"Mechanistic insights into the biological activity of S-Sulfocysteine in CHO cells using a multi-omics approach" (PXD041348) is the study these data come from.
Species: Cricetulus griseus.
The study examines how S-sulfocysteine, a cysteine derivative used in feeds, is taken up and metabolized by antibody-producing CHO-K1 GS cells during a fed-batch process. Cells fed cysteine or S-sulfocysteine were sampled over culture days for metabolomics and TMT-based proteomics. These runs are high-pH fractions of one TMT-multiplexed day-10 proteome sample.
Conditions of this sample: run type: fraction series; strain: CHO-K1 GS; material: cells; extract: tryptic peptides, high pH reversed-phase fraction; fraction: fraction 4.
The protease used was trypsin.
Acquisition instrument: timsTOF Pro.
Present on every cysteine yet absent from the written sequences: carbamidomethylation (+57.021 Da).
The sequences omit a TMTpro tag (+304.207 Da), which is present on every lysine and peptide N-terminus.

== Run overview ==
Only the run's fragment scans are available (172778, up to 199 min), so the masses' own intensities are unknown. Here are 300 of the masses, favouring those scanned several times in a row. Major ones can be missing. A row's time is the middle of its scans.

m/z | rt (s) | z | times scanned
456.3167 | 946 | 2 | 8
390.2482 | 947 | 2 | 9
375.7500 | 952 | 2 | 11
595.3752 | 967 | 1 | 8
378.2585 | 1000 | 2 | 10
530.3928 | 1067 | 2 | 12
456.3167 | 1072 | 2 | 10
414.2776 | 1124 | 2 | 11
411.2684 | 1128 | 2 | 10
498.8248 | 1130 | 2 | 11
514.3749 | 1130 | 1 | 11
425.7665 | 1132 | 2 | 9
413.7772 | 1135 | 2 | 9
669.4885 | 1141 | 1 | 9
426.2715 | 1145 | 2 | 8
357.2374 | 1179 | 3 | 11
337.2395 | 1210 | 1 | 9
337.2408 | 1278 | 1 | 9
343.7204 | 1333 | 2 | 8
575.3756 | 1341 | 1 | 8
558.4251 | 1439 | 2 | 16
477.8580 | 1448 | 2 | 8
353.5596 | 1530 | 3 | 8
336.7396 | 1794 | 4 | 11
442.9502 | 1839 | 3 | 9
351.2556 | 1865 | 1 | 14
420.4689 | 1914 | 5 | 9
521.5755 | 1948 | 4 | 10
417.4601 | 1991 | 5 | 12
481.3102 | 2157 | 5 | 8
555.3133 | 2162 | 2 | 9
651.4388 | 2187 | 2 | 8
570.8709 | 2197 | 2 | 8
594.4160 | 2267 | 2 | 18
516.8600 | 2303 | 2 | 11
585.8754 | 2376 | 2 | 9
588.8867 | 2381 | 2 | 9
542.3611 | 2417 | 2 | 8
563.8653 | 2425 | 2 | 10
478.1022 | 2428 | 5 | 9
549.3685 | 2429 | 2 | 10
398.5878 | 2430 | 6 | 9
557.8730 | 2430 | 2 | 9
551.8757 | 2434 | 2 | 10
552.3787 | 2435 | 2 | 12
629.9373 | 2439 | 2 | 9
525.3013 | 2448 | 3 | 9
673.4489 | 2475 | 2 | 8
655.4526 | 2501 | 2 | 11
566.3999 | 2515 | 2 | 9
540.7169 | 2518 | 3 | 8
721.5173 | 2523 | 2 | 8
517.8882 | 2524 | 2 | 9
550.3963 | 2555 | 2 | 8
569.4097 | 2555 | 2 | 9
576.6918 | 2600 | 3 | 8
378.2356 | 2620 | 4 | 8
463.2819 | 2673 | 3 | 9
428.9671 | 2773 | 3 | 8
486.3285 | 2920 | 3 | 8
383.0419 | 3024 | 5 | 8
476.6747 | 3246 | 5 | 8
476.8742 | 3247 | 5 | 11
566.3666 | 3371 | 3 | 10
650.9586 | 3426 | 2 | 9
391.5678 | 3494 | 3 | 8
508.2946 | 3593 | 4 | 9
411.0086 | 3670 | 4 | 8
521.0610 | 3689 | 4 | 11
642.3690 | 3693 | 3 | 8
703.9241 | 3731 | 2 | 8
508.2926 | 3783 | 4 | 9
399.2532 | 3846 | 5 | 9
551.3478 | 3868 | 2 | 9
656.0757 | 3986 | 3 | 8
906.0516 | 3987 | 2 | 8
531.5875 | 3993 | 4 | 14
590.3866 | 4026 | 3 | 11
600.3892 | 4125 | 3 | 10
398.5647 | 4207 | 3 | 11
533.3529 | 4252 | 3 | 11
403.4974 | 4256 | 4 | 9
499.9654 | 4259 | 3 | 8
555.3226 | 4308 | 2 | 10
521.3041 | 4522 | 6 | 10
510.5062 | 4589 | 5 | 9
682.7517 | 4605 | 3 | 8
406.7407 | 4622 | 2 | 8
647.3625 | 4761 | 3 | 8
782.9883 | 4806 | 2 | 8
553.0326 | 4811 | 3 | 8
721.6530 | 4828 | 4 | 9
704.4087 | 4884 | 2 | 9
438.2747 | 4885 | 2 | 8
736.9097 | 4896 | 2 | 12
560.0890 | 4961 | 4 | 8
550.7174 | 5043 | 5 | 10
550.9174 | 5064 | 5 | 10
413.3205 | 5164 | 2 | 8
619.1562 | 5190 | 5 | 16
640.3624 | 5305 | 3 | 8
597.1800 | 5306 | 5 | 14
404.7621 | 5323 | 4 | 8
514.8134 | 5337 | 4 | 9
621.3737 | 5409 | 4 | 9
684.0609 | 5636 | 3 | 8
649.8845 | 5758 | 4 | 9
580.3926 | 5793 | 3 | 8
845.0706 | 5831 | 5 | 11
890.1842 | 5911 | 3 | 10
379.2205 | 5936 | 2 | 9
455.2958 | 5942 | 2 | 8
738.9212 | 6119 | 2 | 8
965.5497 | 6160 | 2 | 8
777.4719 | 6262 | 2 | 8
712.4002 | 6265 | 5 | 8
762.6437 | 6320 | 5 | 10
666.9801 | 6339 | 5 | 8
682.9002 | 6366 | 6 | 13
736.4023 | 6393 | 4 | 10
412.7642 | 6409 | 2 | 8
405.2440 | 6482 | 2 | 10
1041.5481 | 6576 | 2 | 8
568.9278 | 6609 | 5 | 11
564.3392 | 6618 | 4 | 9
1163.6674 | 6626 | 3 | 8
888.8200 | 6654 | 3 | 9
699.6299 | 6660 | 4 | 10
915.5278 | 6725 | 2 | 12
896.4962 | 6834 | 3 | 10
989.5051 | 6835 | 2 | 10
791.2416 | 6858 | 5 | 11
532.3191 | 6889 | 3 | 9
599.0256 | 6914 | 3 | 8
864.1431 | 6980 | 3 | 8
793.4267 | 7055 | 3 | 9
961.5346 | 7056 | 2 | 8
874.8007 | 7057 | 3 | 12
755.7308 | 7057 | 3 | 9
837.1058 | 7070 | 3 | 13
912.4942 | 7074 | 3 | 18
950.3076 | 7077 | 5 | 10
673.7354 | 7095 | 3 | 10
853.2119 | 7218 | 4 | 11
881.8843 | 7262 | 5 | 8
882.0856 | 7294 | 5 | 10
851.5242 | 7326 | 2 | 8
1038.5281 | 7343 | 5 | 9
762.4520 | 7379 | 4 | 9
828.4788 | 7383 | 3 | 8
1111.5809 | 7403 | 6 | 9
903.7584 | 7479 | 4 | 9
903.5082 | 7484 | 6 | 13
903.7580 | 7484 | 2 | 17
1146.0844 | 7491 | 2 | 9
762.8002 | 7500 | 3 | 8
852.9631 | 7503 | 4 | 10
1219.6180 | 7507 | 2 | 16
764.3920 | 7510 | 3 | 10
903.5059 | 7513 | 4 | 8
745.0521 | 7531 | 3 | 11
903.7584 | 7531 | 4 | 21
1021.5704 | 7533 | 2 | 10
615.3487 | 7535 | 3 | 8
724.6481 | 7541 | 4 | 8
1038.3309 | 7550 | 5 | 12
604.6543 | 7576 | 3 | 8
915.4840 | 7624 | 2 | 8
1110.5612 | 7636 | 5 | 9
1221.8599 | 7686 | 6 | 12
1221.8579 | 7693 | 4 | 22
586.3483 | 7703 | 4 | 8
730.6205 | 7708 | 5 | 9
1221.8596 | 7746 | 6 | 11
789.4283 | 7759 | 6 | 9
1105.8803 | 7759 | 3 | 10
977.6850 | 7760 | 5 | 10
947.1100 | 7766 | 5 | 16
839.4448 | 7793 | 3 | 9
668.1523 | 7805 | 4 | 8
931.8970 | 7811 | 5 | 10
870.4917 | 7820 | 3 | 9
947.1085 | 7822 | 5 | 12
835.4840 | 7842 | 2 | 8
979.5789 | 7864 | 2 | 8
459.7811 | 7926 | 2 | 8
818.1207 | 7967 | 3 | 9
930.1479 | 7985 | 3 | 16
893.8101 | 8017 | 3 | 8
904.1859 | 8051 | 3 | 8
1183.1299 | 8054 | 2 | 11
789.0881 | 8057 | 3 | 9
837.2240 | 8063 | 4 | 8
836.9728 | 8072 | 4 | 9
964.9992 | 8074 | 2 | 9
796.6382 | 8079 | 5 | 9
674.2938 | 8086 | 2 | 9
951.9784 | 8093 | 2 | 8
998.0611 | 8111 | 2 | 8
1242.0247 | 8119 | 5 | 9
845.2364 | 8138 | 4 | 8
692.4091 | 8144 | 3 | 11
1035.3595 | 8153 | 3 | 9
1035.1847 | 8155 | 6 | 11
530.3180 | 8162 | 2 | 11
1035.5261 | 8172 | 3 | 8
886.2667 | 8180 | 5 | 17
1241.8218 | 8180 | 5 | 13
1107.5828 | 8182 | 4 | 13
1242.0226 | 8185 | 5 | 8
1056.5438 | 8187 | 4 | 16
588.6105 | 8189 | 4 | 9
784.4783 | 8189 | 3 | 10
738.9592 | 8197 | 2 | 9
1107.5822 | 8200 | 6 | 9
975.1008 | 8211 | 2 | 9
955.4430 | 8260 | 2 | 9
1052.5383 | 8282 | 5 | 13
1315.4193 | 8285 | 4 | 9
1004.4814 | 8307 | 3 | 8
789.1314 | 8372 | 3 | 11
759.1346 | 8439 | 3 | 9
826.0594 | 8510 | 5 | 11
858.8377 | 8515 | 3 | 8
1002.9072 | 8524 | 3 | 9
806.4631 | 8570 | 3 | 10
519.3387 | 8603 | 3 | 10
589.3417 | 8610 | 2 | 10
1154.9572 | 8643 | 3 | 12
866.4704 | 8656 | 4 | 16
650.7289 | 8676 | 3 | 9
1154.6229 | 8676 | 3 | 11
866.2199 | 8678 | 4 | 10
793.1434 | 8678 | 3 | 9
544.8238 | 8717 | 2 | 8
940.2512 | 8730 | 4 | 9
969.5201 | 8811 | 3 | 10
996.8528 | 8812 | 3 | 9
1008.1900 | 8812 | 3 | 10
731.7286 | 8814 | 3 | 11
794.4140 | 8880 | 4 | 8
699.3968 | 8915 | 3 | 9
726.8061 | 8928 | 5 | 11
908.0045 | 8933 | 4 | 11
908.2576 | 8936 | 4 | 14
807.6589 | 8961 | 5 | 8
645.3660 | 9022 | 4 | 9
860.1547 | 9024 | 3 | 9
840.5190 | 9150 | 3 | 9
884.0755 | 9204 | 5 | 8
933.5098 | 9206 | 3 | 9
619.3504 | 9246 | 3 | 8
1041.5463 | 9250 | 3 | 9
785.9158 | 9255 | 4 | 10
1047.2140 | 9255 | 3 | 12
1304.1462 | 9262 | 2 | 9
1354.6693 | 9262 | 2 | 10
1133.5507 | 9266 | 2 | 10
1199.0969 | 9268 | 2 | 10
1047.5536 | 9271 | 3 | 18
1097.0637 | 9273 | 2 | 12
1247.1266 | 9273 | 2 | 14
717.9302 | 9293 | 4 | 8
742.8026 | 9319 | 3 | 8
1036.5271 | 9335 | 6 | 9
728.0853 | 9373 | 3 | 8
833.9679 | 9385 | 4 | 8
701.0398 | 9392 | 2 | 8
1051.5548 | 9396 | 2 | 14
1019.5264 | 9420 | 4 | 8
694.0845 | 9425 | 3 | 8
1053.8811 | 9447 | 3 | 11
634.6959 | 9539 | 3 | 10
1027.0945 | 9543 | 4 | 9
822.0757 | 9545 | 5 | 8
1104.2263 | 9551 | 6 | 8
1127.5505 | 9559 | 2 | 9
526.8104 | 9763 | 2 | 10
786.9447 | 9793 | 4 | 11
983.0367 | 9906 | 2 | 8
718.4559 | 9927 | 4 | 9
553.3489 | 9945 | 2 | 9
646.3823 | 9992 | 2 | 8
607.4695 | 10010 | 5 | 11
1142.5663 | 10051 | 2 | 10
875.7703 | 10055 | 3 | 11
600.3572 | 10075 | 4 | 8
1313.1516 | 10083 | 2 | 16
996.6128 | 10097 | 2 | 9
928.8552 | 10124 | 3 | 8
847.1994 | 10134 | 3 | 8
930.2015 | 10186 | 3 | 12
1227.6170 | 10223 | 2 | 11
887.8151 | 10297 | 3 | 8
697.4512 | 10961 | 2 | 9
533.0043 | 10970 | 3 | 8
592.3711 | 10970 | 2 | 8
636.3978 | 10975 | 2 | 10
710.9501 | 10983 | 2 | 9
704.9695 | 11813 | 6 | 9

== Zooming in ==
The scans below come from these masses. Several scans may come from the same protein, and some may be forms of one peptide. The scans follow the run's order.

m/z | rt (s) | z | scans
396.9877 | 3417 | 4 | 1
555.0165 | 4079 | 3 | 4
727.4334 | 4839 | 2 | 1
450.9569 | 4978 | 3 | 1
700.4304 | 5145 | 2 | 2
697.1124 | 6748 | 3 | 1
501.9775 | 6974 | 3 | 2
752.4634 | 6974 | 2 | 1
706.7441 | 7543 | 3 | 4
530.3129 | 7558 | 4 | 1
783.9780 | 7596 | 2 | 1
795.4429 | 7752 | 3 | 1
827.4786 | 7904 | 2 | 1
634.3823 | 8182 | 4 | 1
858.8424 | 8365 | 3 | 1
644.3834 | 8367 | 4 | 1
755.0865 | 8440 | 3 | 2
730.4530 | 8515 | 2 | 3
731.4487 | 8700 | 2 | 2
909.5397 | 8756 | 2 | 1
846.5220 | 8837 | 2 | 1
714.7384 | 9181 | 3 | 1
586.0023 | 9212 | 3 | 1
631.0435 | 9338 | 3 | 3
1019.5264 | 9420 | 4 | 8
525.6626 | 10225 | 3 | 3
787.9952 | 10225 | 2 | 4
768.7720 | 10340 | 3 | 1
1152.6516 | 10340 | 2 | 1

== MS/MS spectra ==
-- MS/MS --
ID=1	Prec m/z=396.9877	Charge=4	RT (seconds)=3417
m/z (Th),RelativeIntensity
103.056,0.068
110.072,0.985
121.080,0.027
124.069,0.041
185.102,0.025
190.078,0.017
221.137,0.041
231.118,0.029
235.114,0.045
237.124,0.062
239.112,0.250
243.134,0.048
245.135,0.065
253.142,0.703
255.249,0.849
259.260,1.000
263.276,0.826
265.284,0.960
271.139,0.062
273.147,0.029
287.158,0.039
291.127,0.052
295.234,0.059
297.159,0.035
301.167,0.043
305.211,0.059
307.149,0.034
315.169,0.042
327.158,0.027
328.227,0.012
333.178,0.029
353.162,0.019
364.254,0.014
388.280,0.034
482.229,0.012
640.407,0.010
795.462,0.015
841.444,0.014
Peak labels: nothing assigned
Shortlist: unidentified

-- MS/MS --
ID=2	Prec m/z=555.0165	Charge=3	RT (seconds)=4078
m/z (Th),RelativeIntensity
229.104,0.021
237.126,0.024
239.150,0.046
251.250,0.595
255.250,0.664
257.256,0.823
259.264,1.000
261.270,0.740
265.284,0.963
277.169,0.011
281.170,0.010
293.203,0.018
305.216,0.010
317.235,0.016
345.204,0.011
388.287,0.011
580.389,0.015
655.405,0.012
Peak labels: y3 +GFK = 655.405 | cleaved tag = 305.216
Shortlist:
  KAAEGFK, probability 0.60
From: Protein disulfide-isomerase (P4HB, Q8R4U2), if the peptide is right

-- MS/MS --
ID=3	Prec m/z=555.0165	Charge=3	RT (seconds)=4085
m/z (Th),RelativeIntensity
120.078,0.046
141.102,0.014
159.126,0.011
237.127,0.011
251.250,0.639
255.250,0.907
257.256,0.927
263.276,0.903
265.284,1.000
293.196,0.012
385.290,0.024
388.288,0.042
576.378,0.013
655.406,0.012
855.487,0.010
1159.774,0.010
Peak labels: y3 +GFK = 655.406 | y5 +AE = 855.487 | imm F = 120.078
Shortlist:
  KAAEGFK, probability 0.90
From: Protein disulfide-isomerase (P4HB, Q8R4U2)

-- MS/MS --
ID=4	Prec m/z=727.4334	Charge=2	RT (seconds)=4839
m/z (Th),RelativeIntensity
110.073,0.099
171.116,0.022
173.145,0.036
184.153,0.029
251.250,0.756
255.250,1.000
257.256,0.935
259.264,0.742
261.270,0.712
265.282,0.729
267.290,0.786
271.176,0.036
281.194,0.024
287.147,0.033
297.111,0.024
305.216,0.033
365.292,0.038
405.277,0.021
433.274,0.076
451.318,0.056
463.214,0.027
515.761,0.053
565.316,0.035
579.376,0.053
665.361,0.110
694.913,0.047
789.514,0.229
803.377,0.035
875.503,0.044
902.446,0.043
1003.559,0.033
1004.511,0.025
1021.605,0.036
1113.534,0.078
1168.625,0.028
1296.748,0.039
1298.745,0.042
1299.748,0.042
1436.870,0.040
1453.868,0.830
Peak labels: y1 +K = 451.318 | y2 +Q = 579.376 | y4 +PL = 789.514 | y6 +MT = 1021.605 | b1 +Q = 433.274 | b3 +MT = 665.361 | b5 +PL = 875.503 | b6 +Q = 1003.559 | a1 = 405.277 | precursor = 1453.868 | cleaved tag = 305.216
Shortlist:
  QMTPLQK, probability 0.60
From: FAST kinase domain-containing protein 4 (Tbrg4, G3HMC7), if the peptide is right

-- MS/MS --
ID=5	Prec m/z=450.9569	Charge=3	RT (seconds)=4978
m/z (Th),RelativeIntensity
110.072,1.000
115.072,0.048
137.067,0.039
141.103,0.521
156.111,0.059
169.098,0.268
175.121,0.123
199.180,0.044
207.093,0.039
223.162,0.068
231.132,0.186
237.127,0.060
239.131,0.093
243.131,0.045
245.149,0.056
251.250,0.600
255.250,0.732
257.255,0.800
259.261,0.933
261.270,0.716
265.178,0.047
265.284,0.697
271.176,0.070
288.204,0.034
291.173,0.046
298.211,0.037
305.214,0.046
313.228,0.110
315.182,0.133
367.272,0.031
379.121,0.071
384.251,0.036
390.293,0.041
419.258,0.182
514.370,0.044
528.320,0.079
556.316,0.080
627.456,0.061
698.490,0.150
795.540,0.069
Peak labels: y1 +R = 175.121 | y2 +I = 288.204 | y4 +IL = 514.370 | y5 +L = 627.456 | y6 +A = 698.490 | y7 +P = 795.540 | b1 +N = 419.258 | b2 +H = 556.316 | y2-NH3 = 271.176 | a2 = 528.320 | internal ALI = 298.211 | imm H = 110.072 | cleaved tag = 305.214
Shortlist:
  NHPALILIR, probability 0.99
From: FAST kinase domain-containing protein 4 (Tbrg4, G3HMC7)

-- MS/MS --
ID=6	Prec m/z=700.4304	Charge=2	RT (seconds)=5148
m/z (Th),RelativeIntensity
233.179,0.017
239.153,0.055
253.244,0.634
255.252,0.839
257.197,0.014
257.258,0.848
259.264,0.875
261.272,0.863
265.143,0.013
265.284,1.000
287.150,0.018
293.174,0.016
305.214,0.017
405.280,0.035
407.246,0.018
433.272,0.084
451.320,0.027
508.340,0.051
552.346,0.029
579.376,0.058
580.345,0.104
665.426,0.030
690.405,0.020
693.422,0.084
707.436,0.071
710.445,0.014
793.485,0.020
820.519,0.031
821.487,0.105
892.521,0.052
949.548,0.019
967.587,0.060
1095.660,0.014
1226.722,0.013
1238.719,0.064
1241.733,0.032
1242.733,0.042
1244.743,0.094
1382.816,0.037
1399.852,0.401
Peak labels: y1 +K = 451.320 | y2 +G = 508.340 | y3 +A = 579.376 | y4 +Q = 707.436 | y5 +L = 820.519 | y6 +F = 967.587 | b1 +Q = 433.272 | b2 +F = 580.345 | b3 +L = 693.422 | b4 +Q = 821.487 | b5 +A = 892.521 | b6 +G = 949.548 | y4-NH3 = 690.405 | a1 = 405.280 | a2 = 552.346 | a3 = 665.426 | a4 = 793.485 | precursor = 1399.852 | cleaved tag = 305.214
Shortlist:
  QFLQAGK, probability 0.90
From: Biliverdin reductase A (Blvra, A0A8C2QCP6)

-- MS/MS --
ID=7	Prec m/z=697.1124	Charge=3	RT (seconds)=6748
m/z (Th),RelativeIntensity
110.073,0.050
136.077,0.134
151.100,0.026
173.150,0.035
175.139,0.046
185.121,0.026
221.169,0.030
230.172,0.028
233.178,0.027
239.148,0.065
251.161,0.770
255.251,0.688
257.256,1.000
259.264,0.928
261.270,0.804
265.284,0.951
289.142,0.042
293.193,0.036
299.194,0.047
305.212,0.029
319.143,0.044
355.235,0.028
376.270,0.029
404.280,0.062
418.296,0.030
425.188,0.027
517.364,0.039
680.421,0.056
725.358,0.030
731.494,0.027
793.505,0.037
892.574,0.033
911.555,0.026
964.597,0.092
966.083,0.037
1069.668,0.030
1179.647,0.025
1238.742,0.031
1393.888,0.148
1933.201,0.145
Peak labels: y4 = 1069.668 | b1 +V = 404.280 | b2 +L = 517.364 | b3 +Y = 680.421 | b4 +L = 793.505 | b5 +V = 892.574 | imm Y = 136.077 | cleaved tag = 305.212
Shortlist:
  VLYLVQGEKK, probability 0.90
From: Dynactin subunit 4 (Dctn4, A0A8C2LBV3)

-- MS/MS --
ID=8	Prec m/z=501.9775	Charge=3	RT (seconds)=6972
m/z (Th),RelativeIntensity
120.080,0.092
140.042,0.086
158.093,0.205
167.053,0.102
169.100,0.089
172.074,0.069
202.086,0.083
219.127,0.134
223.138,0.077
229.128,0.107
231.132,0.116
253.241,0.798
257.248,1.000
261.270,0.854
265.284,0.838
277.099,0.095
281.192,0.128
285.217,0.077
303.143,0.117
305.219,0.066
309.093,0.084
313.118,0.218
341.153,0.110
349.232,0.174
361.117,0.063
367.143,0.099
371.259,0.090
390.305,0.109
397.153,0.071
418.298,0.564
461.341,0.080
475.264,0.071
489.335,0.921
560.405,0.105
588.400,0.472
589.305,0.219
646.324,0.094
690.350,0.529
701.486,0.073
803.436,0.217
Peak labels: y4 = 475.264 | y5 +N = 589.305 | y6 +T = 690.350 | y7 +I = 803.436 | b1 +L = 418.298 | b2 +A = 489.335 | b3 +V = 588.400 | b4 +L = 701.486 | y1-NH3 = 158.093 | y4-H2O²⁺ = 229.128 | a1 = 390.305 | a2 = 461.341 | a3 = 560.405
Shortlist:
  LAVLITNSNVR, probability 0.99
From: Galactokinase (I79_014328, G3HTU8)

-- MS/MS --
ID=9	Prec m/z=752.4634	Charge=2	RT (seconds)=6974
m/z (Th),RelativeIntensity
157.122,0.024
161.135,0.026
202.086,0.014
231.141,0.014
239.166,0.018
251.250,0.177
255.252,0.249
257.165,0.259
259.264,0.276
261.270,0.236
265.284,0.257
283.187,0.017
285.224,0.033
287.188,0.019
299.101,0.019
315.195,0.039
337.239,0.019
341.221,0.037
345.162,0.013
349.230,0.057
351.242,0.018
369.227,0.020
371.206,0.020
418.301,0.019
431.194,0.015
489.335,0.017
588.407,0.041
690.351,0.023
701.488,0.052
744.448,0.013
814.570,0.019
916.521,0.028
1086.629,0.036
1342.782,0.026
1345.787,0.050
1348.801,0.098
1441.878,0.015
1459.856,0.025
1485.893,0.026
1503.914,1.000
The same neutral mass as scan 8, in a different charge state and at about the same time. The peaks in common include that scan's b1, b2, b3, b4 and y6.
Peak labels: y6 = 690.351 | y8 +LI = 916.521 | y10 +AV = 1086.629 | b1 +L = 418.301 | b2 +A = 489.335 | b3 +V = 588.407 | b4 +L = 701.488 | b5 +I = 814.570 | y2-NH3 = 257.165 | y3-NH3 = 371.206 | precursor = 1503.914
Shortlist:
  LAVLITNSNVR, probability 0.99
From: Galactokinase (I79_014328, G3HTU8)

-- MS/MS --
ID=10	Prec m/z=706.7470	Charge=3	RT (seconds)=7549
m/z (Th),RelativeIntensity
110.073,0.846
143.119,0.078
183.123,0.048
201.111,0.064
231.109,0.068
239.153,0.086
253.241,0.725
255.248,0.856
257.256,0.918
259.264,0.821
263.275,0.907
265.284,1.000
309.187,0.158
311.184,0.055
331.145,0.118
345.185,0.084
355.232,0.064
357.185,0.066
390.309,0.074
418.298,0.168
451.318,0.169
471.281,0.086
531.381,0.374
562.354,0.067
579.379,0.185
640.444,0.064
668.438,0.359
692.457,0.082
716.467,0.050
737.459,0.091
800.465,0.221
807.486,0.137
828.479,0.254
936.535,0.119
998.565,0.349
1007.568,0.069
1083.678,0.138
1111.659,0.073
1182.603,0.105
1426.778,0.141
Peak labels: y1 +K = 451.318 | y2 +Q = 579.379 | y3 +I = 692.457 | y4 +D = 807.486 | y5 +E = 936.535 | y6 +A = 1007.568 | b1 +I = 418.298 | b2 +L = 531.381 | b3 +H = 668.438 | b4 +C = 828.479 | b5²⁺ +L = 471.281 | b6 +G = 998.565 | b7 +L = 1111.659 | b10 +AED = 1426.778 | y2-NH3 = 562.354 | a1 = 390.309 | a3 = 640.444 | internal CLG = 331.145 | internal LGLA = 355.232 | imm H = 110.073
Shortlist:
  ILHCLGLAEDIQK, probability 0.99
From: Biliverdin reductase A (Blvra, A0A8C2QCP6)

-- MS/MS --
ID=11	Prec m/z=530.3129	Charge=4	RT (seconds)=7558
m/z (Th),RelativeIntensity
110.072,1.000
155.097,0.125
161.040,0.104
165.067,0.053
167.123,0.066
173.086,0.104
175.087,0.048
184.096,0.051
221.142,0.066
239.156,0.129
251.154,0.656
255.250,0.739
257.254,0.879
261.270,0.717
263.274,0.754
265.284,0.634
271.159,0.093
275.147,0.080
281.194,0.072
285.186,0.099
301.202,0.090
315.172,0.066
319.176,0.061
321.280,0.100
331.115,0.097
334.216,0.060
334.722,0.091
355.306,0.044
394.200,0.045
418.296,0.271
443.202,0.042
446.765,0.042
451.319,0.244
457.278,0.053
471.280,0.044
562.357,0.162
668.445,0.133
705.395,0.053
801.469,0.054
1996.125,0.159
The same neutral mass as scan 10, at another charge and at about the same time. Shared peaks include scan 10's b1, b3, b5²⁺ and y1.
Peak labels: y1 +K = 451.319 | b1 +I = 418.296 | b3 +LH = 668.445 | b3²⁺ = 334.722 | b5²⁺ +CL = 471.280 | y2-NH3 = 562.357 | imm H = 110.072
Shortlist:
  ILHCLGLAEDIQK, probability 0.90
From: Biliverdin reductase A (Blvra, A0A8C2QCP6)

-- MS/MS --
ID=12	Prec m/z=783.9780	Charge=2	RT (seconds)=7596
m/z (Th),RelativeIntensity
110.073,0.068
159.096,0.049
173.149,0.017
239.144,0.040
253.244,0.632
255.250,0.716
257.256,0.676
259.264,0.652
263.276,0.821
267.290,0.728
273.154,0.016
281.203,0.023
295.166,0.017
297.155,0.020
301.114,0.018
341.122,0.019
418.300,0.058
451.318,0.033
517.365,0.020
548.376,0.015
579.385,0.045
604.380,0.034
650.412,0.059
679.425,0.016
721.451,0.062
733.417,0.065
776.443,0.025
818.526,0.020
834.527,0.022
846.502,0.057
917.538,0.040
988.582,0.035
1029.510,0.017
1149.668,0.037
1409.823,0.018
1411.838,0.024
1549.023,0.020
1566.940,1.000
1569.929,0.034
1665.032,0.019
Peak labels: y1 +K = 451.318 | y2 +Q = 579.385 | y3 +A = 650.412 | y4 +A = 721.451 | y5 +L = 834.527 | y7 +WE = 1149.668 | b1 +L = 418.300 | b2 +W = 604.380 | b3 +E = 733.417 | b4 +L = 846.502 | b5 +A = 917.538 | b6 +A = 988.582 | precursor = 1566.940
Shortlist:
  LWELAAQK, probability 0.90
From: Biliverdin reductase A (Blvra, A0A8C2QCP6)

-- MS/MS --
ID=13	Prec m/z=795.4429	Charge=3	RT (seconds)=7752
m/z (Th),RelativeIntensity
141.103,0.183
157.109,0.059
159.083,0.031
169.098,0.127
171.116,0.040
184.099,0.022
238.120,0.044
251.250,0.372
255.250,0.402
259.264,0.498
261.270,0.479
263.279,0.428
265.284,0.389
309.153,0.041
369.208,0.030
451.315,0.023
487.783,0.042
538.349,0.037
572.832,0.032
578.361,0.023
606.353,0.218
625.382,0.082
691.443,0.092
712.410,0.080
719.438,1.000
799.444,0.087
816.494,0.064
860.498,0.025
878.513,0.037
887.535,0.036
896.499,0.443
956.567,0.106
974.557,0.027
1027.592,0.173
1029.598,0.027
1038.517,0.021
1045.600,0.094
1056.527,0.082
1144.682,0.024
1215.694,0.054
Peak labels: y1 +K = 451.315 | y2 +S = 538.349 | y3 +S = 625.382 | y4 +S = 712.410 | y5 +S = 799.444 | y6 +P = 896.499 | y7 +C = 1056.527 | b3 +GPF = 606.353 | b4 +L = 719.438 | b5 +P = 816.494 | b6 +A = 887.535 | b7 +S = 974.557 | b8 +A = 1045.600 | b10 +VA = 1215.694 | y7-H2O = 1038.517 | b8-H2O = 1027.592 | a3 = 578.361 | a4 = 691.443 | internal PA-CO = 141.103 | internal PA = 169.098
Shortlist:
  GPFLPASAVALCPSSSSK, probability 0.99
From: FAST kinase domain-containing protein 4 (Tbrg4, G3HMC7)

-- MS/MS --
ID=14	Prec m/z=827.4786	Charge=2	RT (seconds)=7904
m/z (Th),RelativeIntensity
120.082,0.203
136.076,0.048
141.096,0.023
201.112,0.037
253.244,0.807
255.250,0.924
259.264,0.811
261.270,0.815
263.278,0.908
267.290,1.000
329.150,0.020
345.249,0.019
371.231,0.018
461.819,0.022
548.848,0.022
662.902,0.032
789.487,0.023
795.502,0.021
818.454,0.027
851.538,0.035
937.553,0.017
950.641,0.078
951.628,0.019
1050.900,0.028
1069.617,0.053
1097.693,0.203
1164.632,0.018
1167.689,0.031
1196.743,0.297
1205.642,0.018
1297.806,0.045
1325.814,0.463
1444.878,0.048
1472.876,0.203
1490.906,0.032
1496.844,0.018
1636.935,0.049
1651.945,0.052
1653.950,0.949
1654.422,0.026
Peak labels: y2 +FY = 329.150 | b3 +KNV = 950.641 | b4 +F = 1097.693 | b5 +V = 1196.743 | b6 +E = 1325.814 | b7 +F = 1472.876 | a6 = 1297.806 | a7 = 1444.878 | precursor = 1653.950 | imm F = 120.082 | imm Y = 136.076
Shortlist:
  KNVFVEFY, probability 0.95
From: Protein disulfide-isomerase (P4HB, Q8R4U2)

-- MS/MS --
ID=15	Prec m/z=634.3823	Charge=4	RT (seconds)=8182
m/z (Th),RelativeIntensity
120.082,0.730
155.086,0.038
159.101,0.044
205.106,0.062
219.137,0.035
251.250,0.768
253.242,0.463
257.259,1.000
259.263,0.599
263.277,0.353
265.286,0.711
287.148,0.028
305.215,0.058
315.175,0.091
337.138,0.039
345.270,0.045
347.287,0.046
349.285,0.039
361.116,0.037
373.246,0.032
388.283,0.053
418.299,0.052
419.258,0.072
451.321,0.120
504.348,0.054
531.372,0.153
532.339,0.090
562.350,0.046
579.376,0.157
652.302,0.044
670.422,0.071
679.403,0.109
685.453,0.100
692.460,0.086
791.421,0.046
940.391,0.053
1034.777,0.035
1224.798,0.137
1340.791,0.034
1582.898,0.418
Peak labels: y1 +K = 451.321 | y2 +Q = 579.376 | y3 +I = 692.460 | b1 +N = 419.258 | b2 +I = 532.339 | b3 +F = 679.403 | b5 +LK = 1224.798 | b6²⁺ +D = 670.422 | b8 +QD = 1582.898 | y2-NH3 = 562.350 | a2 = 504.348 | internal KDQD = 791.421 | imm F = 120.082 | cleaved tag = 305.215
Shortlist:
  NIFLKDQDIFIQK, probability 0.99
From: Biliverdin reductase A (Blvra, A0A8C2QCP6)

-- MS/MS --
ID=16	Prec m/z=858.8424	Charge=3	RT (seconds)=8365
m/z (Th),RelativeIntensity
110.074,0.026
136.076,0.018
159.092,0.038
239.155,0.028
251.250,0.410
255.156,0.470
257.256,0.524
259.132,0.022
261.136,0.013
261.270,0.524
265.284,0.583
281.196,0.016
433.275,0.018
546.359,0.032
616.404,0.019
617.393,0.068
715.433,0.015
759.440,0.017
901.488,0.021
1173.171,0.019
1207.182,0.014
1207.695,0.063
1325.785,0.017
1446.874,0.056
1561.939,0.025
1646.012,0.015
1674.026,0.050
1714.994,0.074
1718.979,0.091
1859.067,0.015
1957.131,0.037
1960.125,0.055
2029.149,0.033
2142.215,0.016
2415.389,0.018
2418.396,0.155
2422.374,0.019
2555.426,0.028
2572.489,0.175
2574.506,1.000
Peak labels: y3 +TYK = 715.433 | y5 +GE = 901.488 | y7 +KL = 1446.874 | y8 +D = 1561.939 | y12 = 2029.149 | y13 +L = 2142.215 | b1 +Q = 433.275 | b2 +L = 546.359 | b3 +A = 617.393 | b9 = 1674.026 | precursor = 2574.506 | imm Y = 136.076 | imm W = 159.092
Shortlist:
  QLAPIWDKLGETYK, probability 0.90
From: Protein disulfide-isomerase (P4HB, Q8R4U2)

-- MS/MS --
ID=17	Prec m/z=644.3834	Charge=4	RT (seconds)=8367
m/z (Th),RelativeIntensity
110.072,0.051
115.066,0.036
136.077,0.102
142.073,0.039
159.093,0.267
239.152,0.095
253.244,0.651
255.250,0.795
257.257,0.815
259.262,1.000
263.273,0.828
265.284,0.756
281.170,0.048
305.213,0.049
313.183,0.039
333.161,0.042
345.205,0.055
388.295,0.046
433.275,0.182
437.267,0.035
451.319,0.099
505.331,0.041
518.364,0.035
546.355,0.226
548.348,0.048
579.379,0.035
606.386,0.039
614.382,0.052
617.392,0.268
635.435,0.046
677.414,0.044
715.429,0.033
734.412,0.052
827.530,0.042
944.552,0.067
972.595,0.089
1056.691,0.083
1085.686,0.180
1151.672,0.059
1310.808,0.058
Same neutral mass as scan 16, in a different charge state and at about the same time. Shared peaks include scan 16's b1, b2, b3 and y3.
Peak labels: y1 +K = 451.319 | y2 +Y = 614.382 | y3 +T = 715.429 | b1 +Q = 433.275 | b2 +L = 546.355 | b3 +A = 617.392 | b5 +PI = 827.530 | a2 = 518.364 | imm Y = 136.077 | imm W = 159.093 | cleaved tag = 305.213
Shortlist:
  QLAPIWDKLGETYK, probability 0.99
From: Protein disulfide-isomerase (P4HB, Q8R4U2)

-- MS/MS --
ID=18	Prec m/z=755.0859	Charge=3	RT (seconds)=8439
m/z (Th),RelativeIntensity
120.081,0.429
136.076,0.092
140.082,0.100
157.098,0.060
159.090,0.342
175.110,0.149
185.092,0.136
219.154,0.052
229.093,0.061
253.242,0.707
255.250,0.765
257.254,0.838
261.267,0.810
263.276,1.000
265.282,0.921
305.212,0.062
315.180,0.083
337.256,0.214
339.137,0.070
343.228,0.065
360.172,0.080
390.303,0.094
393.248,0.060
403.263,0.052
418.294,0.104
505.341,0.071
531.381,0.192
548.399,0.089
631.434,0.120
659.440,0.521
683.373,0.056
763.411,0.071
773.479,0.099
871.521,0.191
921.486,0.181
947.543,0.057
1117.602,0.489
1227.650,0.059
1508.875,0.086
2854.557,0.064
Peak labels: y6 = 763.411 | y8 +SA = 921.486 | y10 +PV = 1117.602 | b1 +L = 418.294 | b2 +L = 531.381 | b3 +Q = 659.440 | b5 +PD = 871.521 | y11-H2O = 1227.650 | a1 = 390.303 | imm F = 120.081 | imm Y = 136.076 | cleaved tag = 305.212
Shortlist:
  LLQPDFQPVSASQLYPR, probability 0.90
From: Dynactin subunit 4 (Dctn4, A0A8C2LBV3)

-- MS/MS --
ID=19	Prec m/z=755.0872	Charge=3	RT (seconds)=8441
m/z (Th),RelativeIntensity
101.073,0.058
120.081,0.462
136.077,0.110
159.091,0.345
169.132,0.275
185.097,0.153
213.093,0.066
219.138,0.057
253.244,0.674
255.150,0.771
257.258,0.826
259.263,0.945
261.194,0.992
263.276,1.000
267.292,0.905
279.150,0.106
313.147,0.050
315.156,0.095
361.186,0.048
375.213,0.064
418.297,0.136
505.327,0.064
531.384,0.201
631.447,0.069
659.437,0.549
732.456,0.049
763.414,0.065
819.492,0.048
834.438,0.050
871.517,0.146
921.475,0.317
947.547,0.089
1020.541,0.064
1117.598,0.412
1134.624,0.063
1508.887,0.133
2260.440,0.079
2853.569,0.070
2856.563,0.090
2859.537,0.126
The same precursor as scan 18 and at about the same time. Recurring here: scan 18's b1, b2, b3, b5, y6, y8 and y10.
Peak labels: y6 = 763.414 | y7 +A = 834.438 | y8 +S = 921.475 | y9 +V = 1020.541 | y10 +P = 1117.598 | b1 +L = 418.297 | b2 +L = 531.384 | b3 +Q = 659.437 | b5 +PD = 871.517 | a3 = 631.447 | imm F = 120.081 | imm Y = 136.077
Shortlist:
  LLQPDFQPVSASQLYPR, probability 0.99
From: Dynactin subunit 4 (Dctn4, A0A8C2LBV3)

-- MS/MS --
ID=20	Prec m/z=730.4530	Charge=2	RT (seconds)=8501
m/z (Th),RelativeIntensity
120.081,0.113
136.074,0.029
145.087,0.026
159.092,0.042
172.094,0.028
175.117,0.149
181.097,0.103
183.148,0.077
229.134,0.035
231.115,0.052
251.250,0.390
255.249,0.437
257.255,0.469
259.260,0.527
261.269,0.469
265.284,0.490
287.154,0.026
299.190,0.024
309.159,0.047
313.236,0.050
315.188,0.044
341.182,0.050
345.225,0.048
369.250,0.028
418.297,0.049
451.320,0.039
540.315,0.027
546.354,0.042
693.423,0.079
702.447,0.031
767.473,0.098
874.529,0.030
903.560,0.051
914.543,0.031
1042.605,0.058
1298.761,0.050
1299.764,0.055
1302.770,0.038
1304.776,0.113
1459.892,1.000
Peak labels: y1 +R = 175.117 | y7 = 767.473 | y8 +F = 914.543 | y9 +Q = 1042.605 | b1 +L = 418.297 | b2 +Q = 546.354 | b3 +F = 693.423 | b5 +PL = 903.560 | y5-NH3 = 540.315 | precursor = 1459.892 | imm F = 120.081
Shortlist:
  LQFPLPTALR, probability 0.90
From: Galactokinase (I79_014328, G3HTU8)

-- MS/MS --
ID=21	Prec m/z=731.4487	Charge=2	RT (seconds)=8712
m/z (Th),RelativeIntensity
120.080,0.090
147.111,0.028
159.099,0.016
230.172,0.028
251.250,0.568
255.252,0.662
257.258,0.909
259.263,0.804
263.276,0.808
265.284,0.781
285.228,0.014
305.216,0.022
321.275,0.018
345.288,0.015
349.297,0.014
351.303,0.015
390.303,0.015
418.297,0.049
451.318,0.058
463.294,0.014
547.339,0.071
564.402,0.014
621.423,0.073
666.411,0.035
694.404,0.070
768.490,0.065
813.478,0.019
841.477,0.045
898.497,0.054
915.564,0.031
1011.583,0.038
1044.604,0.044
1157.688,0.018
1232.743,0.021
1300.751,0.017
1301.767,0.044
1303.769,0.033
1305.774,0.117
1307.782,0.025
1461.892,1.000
Peak labels: y1 +K = 451.318 | y2 +L = 564.402 | y3 +G = 621.423 | y4 +F = 768.490 | y5 +F = 915.564 | y6 +E = 1044.604 | b1 +L = 418.297 | b2 +E = 547.339 | b3 +F = 694.404 | b4 +F = 841.477 | b5 +G = 898.497 | b6 +L = 1011.583 | a1 = 390.303 | a3 = 666.411 | a4 = 813.478 | precursor = 1461.892 | imm F = 120.080 | cleaved tag = 305.216
Shortlist:
  LEFFGLK, probability 0.90
From: Protein disulfide-isomerase (P4HB, Q8R4U2)

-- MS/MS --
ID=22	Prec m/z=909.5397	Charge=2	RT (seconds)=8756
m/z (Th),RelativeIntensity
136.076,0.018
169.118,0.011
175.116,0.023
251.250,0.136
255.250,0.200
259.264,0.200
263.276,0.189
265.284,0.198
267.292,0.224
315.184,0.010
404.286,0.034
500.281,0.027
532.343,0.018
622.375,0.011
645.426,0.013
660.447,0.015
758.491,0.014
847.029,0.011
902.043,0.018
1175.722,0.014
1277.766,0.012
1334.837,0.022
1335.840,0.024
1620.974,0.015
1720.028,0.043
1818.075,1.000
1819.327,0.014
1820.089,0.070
Peak labels: y1 +R = 175.116 | y4 +PEV = 500.281 | precursor = 1818.075 | imm Y = 136.076
Shortlist:
  IQLVAVNYIPEVR, probability 0.60
  VQILIRDCQVIR as its M+1 isotope, probability 0.15
The evidence is split between these peptides.
From: Dynactin subunit 4 (Dctn4, A0A8C2LBV3), if the peptide is right

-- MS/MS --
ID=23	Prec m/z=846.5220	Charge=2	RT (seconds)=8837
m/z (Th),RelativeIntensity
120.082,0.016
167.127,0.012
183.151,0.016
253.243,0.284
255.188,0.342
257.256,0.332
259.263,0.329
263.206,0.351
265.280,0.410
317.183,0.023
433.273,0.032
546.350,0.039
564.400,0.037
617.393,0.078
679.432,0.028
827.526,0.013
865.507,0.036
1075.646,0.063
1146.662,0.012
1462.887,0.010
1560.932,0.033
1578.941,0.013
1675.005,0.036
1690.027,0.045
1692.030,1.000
Relative to scan 17, the neutral mass is about 882.48 Da lighter. The peaks in common include that scan's b1, b2, b3 and b5.
Peak labels: y2 +KL = 564.400 | y3 +D = 679.432 | y4 +W = 865.507 | y6 +PI = 1075.646 | y7 +A = 1146.662 | b1 +Q = 433.273 | b2 +L = 546.350 | b3 +A = 617.393 | b5 +PI = 827.526 | b8 +WDK = 1560.932 | precursor = 1692.030
Shortlist:
  QLAPIWDKL, probability 0.90
From: Protein disulfide-isomerase (P4HB, Q8R4U2)

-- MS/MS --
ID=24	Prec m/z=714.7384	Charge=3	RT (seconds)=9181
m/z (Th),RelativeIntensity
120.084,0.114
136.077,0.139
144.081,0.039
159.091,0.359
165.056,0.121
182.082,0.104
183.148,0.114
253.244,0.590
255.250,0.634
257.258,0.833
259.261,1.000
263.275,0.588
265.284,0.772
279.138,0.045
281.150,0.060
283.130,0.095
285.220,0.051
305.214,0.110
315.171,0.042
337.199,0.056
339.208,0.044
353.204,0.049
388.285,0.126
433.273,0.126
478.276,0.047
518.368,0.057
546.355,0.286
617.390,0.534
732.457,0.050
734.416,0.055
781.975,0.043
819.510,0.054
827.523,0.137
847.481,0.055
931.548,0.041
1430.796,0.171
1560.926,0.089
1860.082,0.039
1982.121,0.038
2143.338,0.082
Compared with scan 17, the neutral mass is about 432.31 Da lighter. Shared peaks include that scan's b1, b2, b3 and b5.
Peak labels: y1 +Y = 182.082 | y2 +T = 283.130 | b1 +Q = 433.273 | b2 +L = 546.355 | b3 +A = 617.390 | b5 +PI = 827.523 | b8 +WDK = 1560.926 | b11 +LGE = 1860.082 | a2 = 518.368 | internal KLGE = 732.457 | internal WDK = 734.416 | imm Y = 136.077 | imm W = 159.091 | cleaved tag = 305.214
Shortlist:
  QLAPIWDKLGETY, probability 0.99
From: Protein disulfide-isomerase (P4HB, Q8R4U2)

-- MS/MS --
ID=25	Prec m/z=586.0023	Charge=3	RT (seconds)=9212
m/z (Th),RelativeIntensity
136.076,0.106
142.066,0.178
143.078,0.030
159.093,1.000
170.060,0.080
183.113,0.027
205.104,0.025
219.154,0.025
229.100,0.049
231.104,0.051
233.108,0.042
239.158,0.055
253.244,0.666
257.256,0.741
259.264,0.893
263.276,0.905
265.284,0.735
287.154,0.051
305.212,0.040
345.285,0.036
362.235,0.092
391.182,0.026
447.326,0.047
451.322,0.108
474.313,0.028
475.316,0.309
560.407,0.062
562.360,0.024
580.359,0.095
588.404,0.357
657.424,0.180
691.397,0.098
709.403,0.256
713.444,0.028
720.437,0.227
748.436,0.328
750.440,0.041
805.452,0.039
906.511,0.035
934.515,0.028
Peak labels: y1 +K = 451.322 | y2 +E = 580.359 | y3 +E = 709.403 | b1 +G = 362.235 | b2 +L = 475.316 | b3 +L = 588.404 | b4 +C = 748.436 | b5 +W = 934.515 | y2-H2O = 562.360 | y3-H2O = 691.397 | y4-NH3 = 805.452 | a2 = 447.326 | a3 = 560.407 | a4 = 720.437 | imm W = 159.093 | cleaved tag = 305.212
Shortlist:
  GLLCWIEEK, probability 0.99
From: Biliverdin reductase A (Blvra, A0A8C2QCP6)

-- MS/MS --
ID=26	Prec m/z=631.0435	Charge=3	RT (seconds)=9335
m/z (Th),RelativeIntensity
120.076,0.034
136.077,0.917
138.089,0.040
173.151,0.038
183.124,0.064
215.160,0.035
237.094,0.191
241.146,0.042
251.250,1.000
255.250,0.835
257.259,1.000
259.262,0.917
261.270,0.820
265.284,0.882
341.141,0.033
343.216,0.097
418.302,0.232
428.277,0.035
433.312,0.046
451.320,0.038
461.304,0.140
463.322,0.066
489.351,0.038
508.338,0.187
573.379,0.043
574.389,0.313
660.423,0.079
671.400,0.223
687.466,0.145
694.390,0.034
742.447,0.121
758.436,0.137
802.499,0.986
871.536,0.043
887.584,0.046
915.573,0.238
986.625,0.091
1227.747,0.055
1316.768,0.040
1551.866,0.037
Peak labels: y1 +K = 451.320 | y2 +G = 508.338 | y3 +Y = 671.400 | y4 +A = 742.447 | b2 +GV = 461.304 | b3 +L = 574.389 | b4 +L = 687.466 | b5 +D = 802.499 | b6 +L = 915.573 | b7 +A = 986.625 | a2 = 433.312 | a6 = 887.584 | imm Y = 136.077
Shortlist:
  GVLLDLAYAYGK, probability 0.99
From: FAST kinase domain-containing protein 4 (Tbrg4, G3HMC7)

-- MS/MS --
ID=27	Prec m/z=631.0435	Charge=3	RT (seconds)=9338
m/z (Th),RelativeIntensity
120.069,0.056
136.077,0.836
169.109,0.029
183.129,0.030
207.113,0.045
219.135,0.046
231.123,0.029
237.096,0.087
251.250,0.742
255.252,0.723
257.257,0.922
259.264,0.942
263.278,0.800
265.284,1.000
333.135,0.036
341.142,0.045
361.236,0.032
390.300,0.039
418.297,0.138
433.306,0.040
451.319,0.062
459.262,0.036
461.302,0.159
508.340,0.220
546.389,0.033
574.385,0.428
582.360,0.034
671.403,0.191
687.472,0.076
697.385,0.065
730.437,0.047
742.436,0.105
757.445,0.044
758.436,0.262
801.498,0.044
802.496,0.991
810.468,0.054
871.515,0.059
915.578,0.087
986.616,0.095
The same precursor as scan 26 and at about the same time. Shared peaks include scan 26's b4, b5, b6, b7, y1, y2, y3 and y4.
Peak labels: y1 +K = 451.319 | y2 +G = 508.340 | y3 +Y = 671.403 | y4 +A = 742.436 | b2 +GV = 461.302 | b3 +L = 574.385 | b4 +L = 687.472 | b5 +D = 802.496 | b6 +L = 915.578 | b7 +A = 986.616 | a2 = 433.306 | a3 = 546.389 | imm Y = 136.077
Shortlist:
  GVLLDLAYAYGK, probability 0.99
From: FAST kinase domain-containing protein 4 (Tbrg4, G3HMC7)

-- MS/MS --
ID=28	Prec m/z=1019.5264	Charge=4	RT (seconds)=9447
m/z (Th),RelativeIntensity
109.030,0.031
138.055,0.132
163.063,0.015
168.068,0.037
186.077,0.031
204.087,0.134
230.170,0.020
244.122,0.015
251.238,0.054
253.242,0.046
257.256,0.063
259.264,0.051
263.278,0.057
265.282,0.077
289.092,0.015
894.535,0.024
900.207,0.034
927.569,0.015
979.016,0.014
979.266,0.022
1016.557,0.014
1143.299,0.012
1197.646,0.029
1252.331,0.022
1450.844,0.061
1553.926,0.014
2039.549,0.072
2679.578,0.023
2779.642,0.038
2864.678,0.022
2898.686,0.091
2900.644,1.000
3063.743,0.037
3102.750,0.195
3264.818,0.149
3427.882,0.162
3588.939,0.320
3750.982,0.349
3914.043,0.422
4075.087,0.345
Peak labels: nothing assigned
Shortlist: not identified

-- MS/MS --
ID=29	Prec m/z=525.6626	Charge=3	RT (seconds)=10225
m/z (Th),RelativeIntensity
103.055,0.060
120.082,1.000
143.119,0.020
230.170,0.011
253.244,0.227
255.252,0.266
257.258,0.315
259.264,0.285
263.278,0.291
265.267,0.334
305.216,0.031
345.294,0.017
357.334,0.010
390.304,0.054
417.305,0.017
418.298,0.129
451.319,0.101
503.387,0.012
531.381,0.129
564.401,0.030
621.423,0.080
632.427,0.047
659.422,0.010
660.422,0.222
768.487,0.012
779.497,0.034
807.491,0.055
Compared with scan 21, this peptide measures about 113.08 Da heavier. The peaks in common include scan 21's b1, y1, y2, y3 and y4. Moved by the same mass: that scan's b2 to 660.422 (b3 here), b3 to 807.491 (b4 here).
Peak labels: y1 +K = 451.319 | y2 +L = 564.401 | y3 +G = 621.423 | y4 +F = 768.487 | b1 +I = 418.298 | b2 +L = 531.381 | b3 +E = 660.422 | b4 +F = 807.491 | a1 = 390.304 | a2 = 503.387 | a3 = 632.427 | a4 = 779.497 | imm F = 120.082 | cleaved tag = 305.216
Shortlist:
  ILEFFGLK, probability 0.99
From: Protein disulfide-isomerase (P4HB, Q8R4U2)

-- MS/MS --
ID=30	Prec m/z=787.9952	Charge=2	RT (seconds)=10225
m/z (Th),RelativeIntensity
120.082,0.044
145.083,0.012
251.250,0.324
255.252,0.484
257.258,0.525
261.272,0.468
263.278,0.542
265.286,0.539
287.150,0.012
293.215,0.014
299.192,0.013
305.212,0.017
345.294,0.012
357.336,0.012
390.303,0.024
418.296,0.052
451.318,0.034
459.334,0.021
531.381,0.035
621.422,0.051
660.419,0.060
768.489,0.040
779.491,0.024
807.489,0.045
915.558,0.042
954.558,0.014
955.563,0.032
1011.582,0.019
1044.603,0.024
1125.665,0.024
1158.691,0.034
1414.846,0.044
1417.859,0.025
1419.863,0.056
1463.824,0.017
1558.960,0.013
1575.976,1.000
The same neutral mass as scan 29, at another charge and at about the same time. Shared peaks include scan 29's b1, b2, b3, b4, y1, y3 and y4.
Peak labels: y1 +K = 451.318 | y3 +GL = 621.422 | y4 +F = 768.489 | y5 +F = 915.558 | y6 +E = 1044.603 | b1 +I = 418.296 | b2 +L = 531.381 | b3 +E = 660.419 | b4 +F = 807.489 | b5 +F = 954.558 | b6 +G = 1011.582 | a1 = 390.303 | a4 = 779.491 | imm F = 120.082 | cleaved tag = 305.212
Shortlist:
  ILEFFGLK, probability 0.90
From: Protein disulfide-isomerase (P4HB, Q8R4U2)

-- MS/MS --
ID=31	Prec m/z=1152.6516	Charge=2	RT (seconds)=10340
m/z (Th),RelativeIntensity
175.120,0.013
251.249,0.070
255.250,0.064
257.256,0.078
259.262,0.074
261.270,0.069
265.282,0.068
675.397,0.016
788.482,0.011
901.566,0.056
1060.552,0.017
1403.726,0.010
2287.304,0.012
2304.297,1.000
Peak labels: y1 +R = 175.120 | y10 = 1060.552 | y13 +PFV = 1403.726 | b4 = 675.397 | b5 +L = 788.482 | b6 +L = 901.566 | precursor = 2304.297
Shortlist:
  LAADLLPFVPSMTLGEVAR, probability 0.90
From: FAST kinase domain-containing protein 4 (Tbrg4, G3HMC7)

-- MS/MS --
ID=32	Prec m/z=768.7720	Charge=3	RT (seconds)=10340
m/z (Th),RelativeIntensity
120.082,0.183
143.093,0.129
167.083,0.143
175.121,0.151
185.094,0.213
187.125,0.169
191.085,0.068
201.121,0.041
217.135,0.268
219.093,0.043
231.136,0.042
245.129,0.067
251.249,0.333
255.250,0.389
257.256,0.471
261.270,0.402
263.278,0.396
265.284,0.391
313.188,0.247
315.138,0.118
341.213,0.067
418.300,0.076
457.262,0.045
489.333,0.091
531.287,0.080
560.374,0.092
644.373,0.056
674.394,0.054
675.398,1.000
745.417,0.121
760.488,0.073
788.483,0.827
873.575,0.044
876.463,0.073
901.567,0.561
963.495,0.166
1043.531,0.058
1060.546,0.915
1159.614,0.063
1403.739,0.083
The same neutral mass as scan 31, at another charge and at about the same time. Shared peaks include scan 31's b4, b5, b6, y1, y10 and y13.
Peak labels: y1 +R = 175.121 | y5 = 531.287 | y6 +L = 644.373 | y7 +T = 745.417 | y8 +M = 876.463 | y9 +S = 963.495 | y10 +P = 1060.546 | y11 +V = 1159.614 | y13 +PF = 1403.739 | b1 +L = 418.300 | b2 +A = 489.333 | b3 +A = 560.374 | b4 +D = 675.398 | b5 +L = 788.483 | b6 +L = 901.567 | y10-NH3 = 1043.531 | a5 = 760.488 | a6 = 873.575 | internal PS-H2O = 167.083 | internal PS = 185.094 | internal PF-CO = 217.135 | internal PF = 245.129 | imm F = 120.082
Shortlist:
  LAADLLPFVPSMTLGEVAR, probability 0.99
From: FAST kinase domain-containing protein 4 (Tbrg4, G3HMC7)

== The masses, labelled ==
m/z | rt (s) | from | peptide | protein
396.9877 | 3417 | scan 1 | unlabelled | -
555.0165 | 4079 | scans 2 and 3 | KAAEGFK | P4HB
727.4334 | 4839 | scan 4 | QMTPLQK (uncertain) | Tbrg4, if the peptide is right
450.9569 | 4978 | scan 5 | NHPALILIR | Tbrg4
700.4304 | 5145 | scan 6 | QFLQAGK | Blvra
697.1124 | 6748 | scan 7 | VLYLVQGEKK | Dctn4
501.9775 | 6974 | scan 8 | LAVLITNSNVR | Galactokinase (G3HTU8)
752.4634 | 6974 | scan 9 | LAVLITNSNVR | Galactokinase (G3HTU8)
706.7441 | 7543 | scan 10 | ILHCLGLAEDIQK | Blvra
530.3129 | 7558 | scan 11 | ILHCLGLAEDIQK | Blvra
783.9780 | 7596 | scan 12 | LWELAAQK | Blvra
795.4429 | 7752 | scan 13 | GPFLPASAVALCPSSSSK | Tbrg4
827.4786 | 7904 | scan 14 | KNVFVEFY | P4HB
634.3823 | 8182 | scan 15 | NIFLKDQDIFIQK | Blvra
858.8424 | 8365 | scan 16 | QLAPIWDKLGETYK | P4HB
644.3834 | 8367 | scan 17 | QLAPIWDKLGETYK | P4HB
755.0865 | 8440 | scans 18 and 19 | LLQPDFQPVSASQLYPR | Dctn4
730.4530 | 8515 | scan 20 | LQFPLPTALR | Galactokinase (G3HTU8)
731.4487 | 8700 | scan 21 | LEFFGLK | P4HB
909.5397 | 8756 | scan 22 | IQLVAVNYIPEVR (uncertain) | Dctn4, if the peptide is right
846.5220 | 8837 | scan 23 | QLAPIWDKL | P4HB
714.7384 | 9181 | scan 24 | QLAPIWDKLGETY | P4HB
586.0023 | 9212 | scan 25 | GLLCWIEEK | Blvra
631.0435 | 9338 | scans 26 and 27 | GVLLDLAYAYGK | Tbrg4
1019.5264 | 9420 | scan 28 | unlabelled | -
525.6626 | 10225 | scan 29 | ILEFFGLK | P4HB
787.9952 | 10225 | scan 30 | ILEFFGLK | P4HB
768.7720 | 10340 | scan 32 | LAADLLPFVPSMTLGEVAR | Tbrg4
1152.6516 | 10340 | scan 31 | LAADLLPFVPSMTLGEVAR | Tbrg4

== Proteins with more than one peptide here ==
- Scans 3, 14, 16, 17, 21, 23, 24, 29 and 30: 7 peptides of Protein disulfide-isomerase (P4HB, Q8R4U2). These scans cover residues 279-285, 303-310, 388-395 and 404-417 of its 509 residues. Scan 2 may belong here too.
- Scans 5, 13, 26, 27, 31 and 32: 4 peptides of FAST kinase domain-containing protein 4 (Tbrg4, G3HMC7). These scans cover residues 96-104, 291-302, 314-332 and 468-485 of its 629 residues. Scan 4 may belong here too.
- Scans 6, 10, 11, 12, 15 and 25: 5 peptides of Biliverdin reductase A (Blvra, A0A8C2QCP6). These scans cover residues 85-91, 109-116, 210-218, 248-260 and 277-289 of its 295 residues.
- Scans 7, 18 and 19: 2 peptides of Dynactin subunit 4 (Dctn4, A0A8C2LBV3). These scans cover residues 10-19 and 256-272 of its 467 residues. Scan 22 may belong here too.
- Scans 8, 9 and 20: 2 peptides of Galactokinase (I79_014328, G3HTU8). These scans cover residues 93-102 and 223-233 of its 397 residues.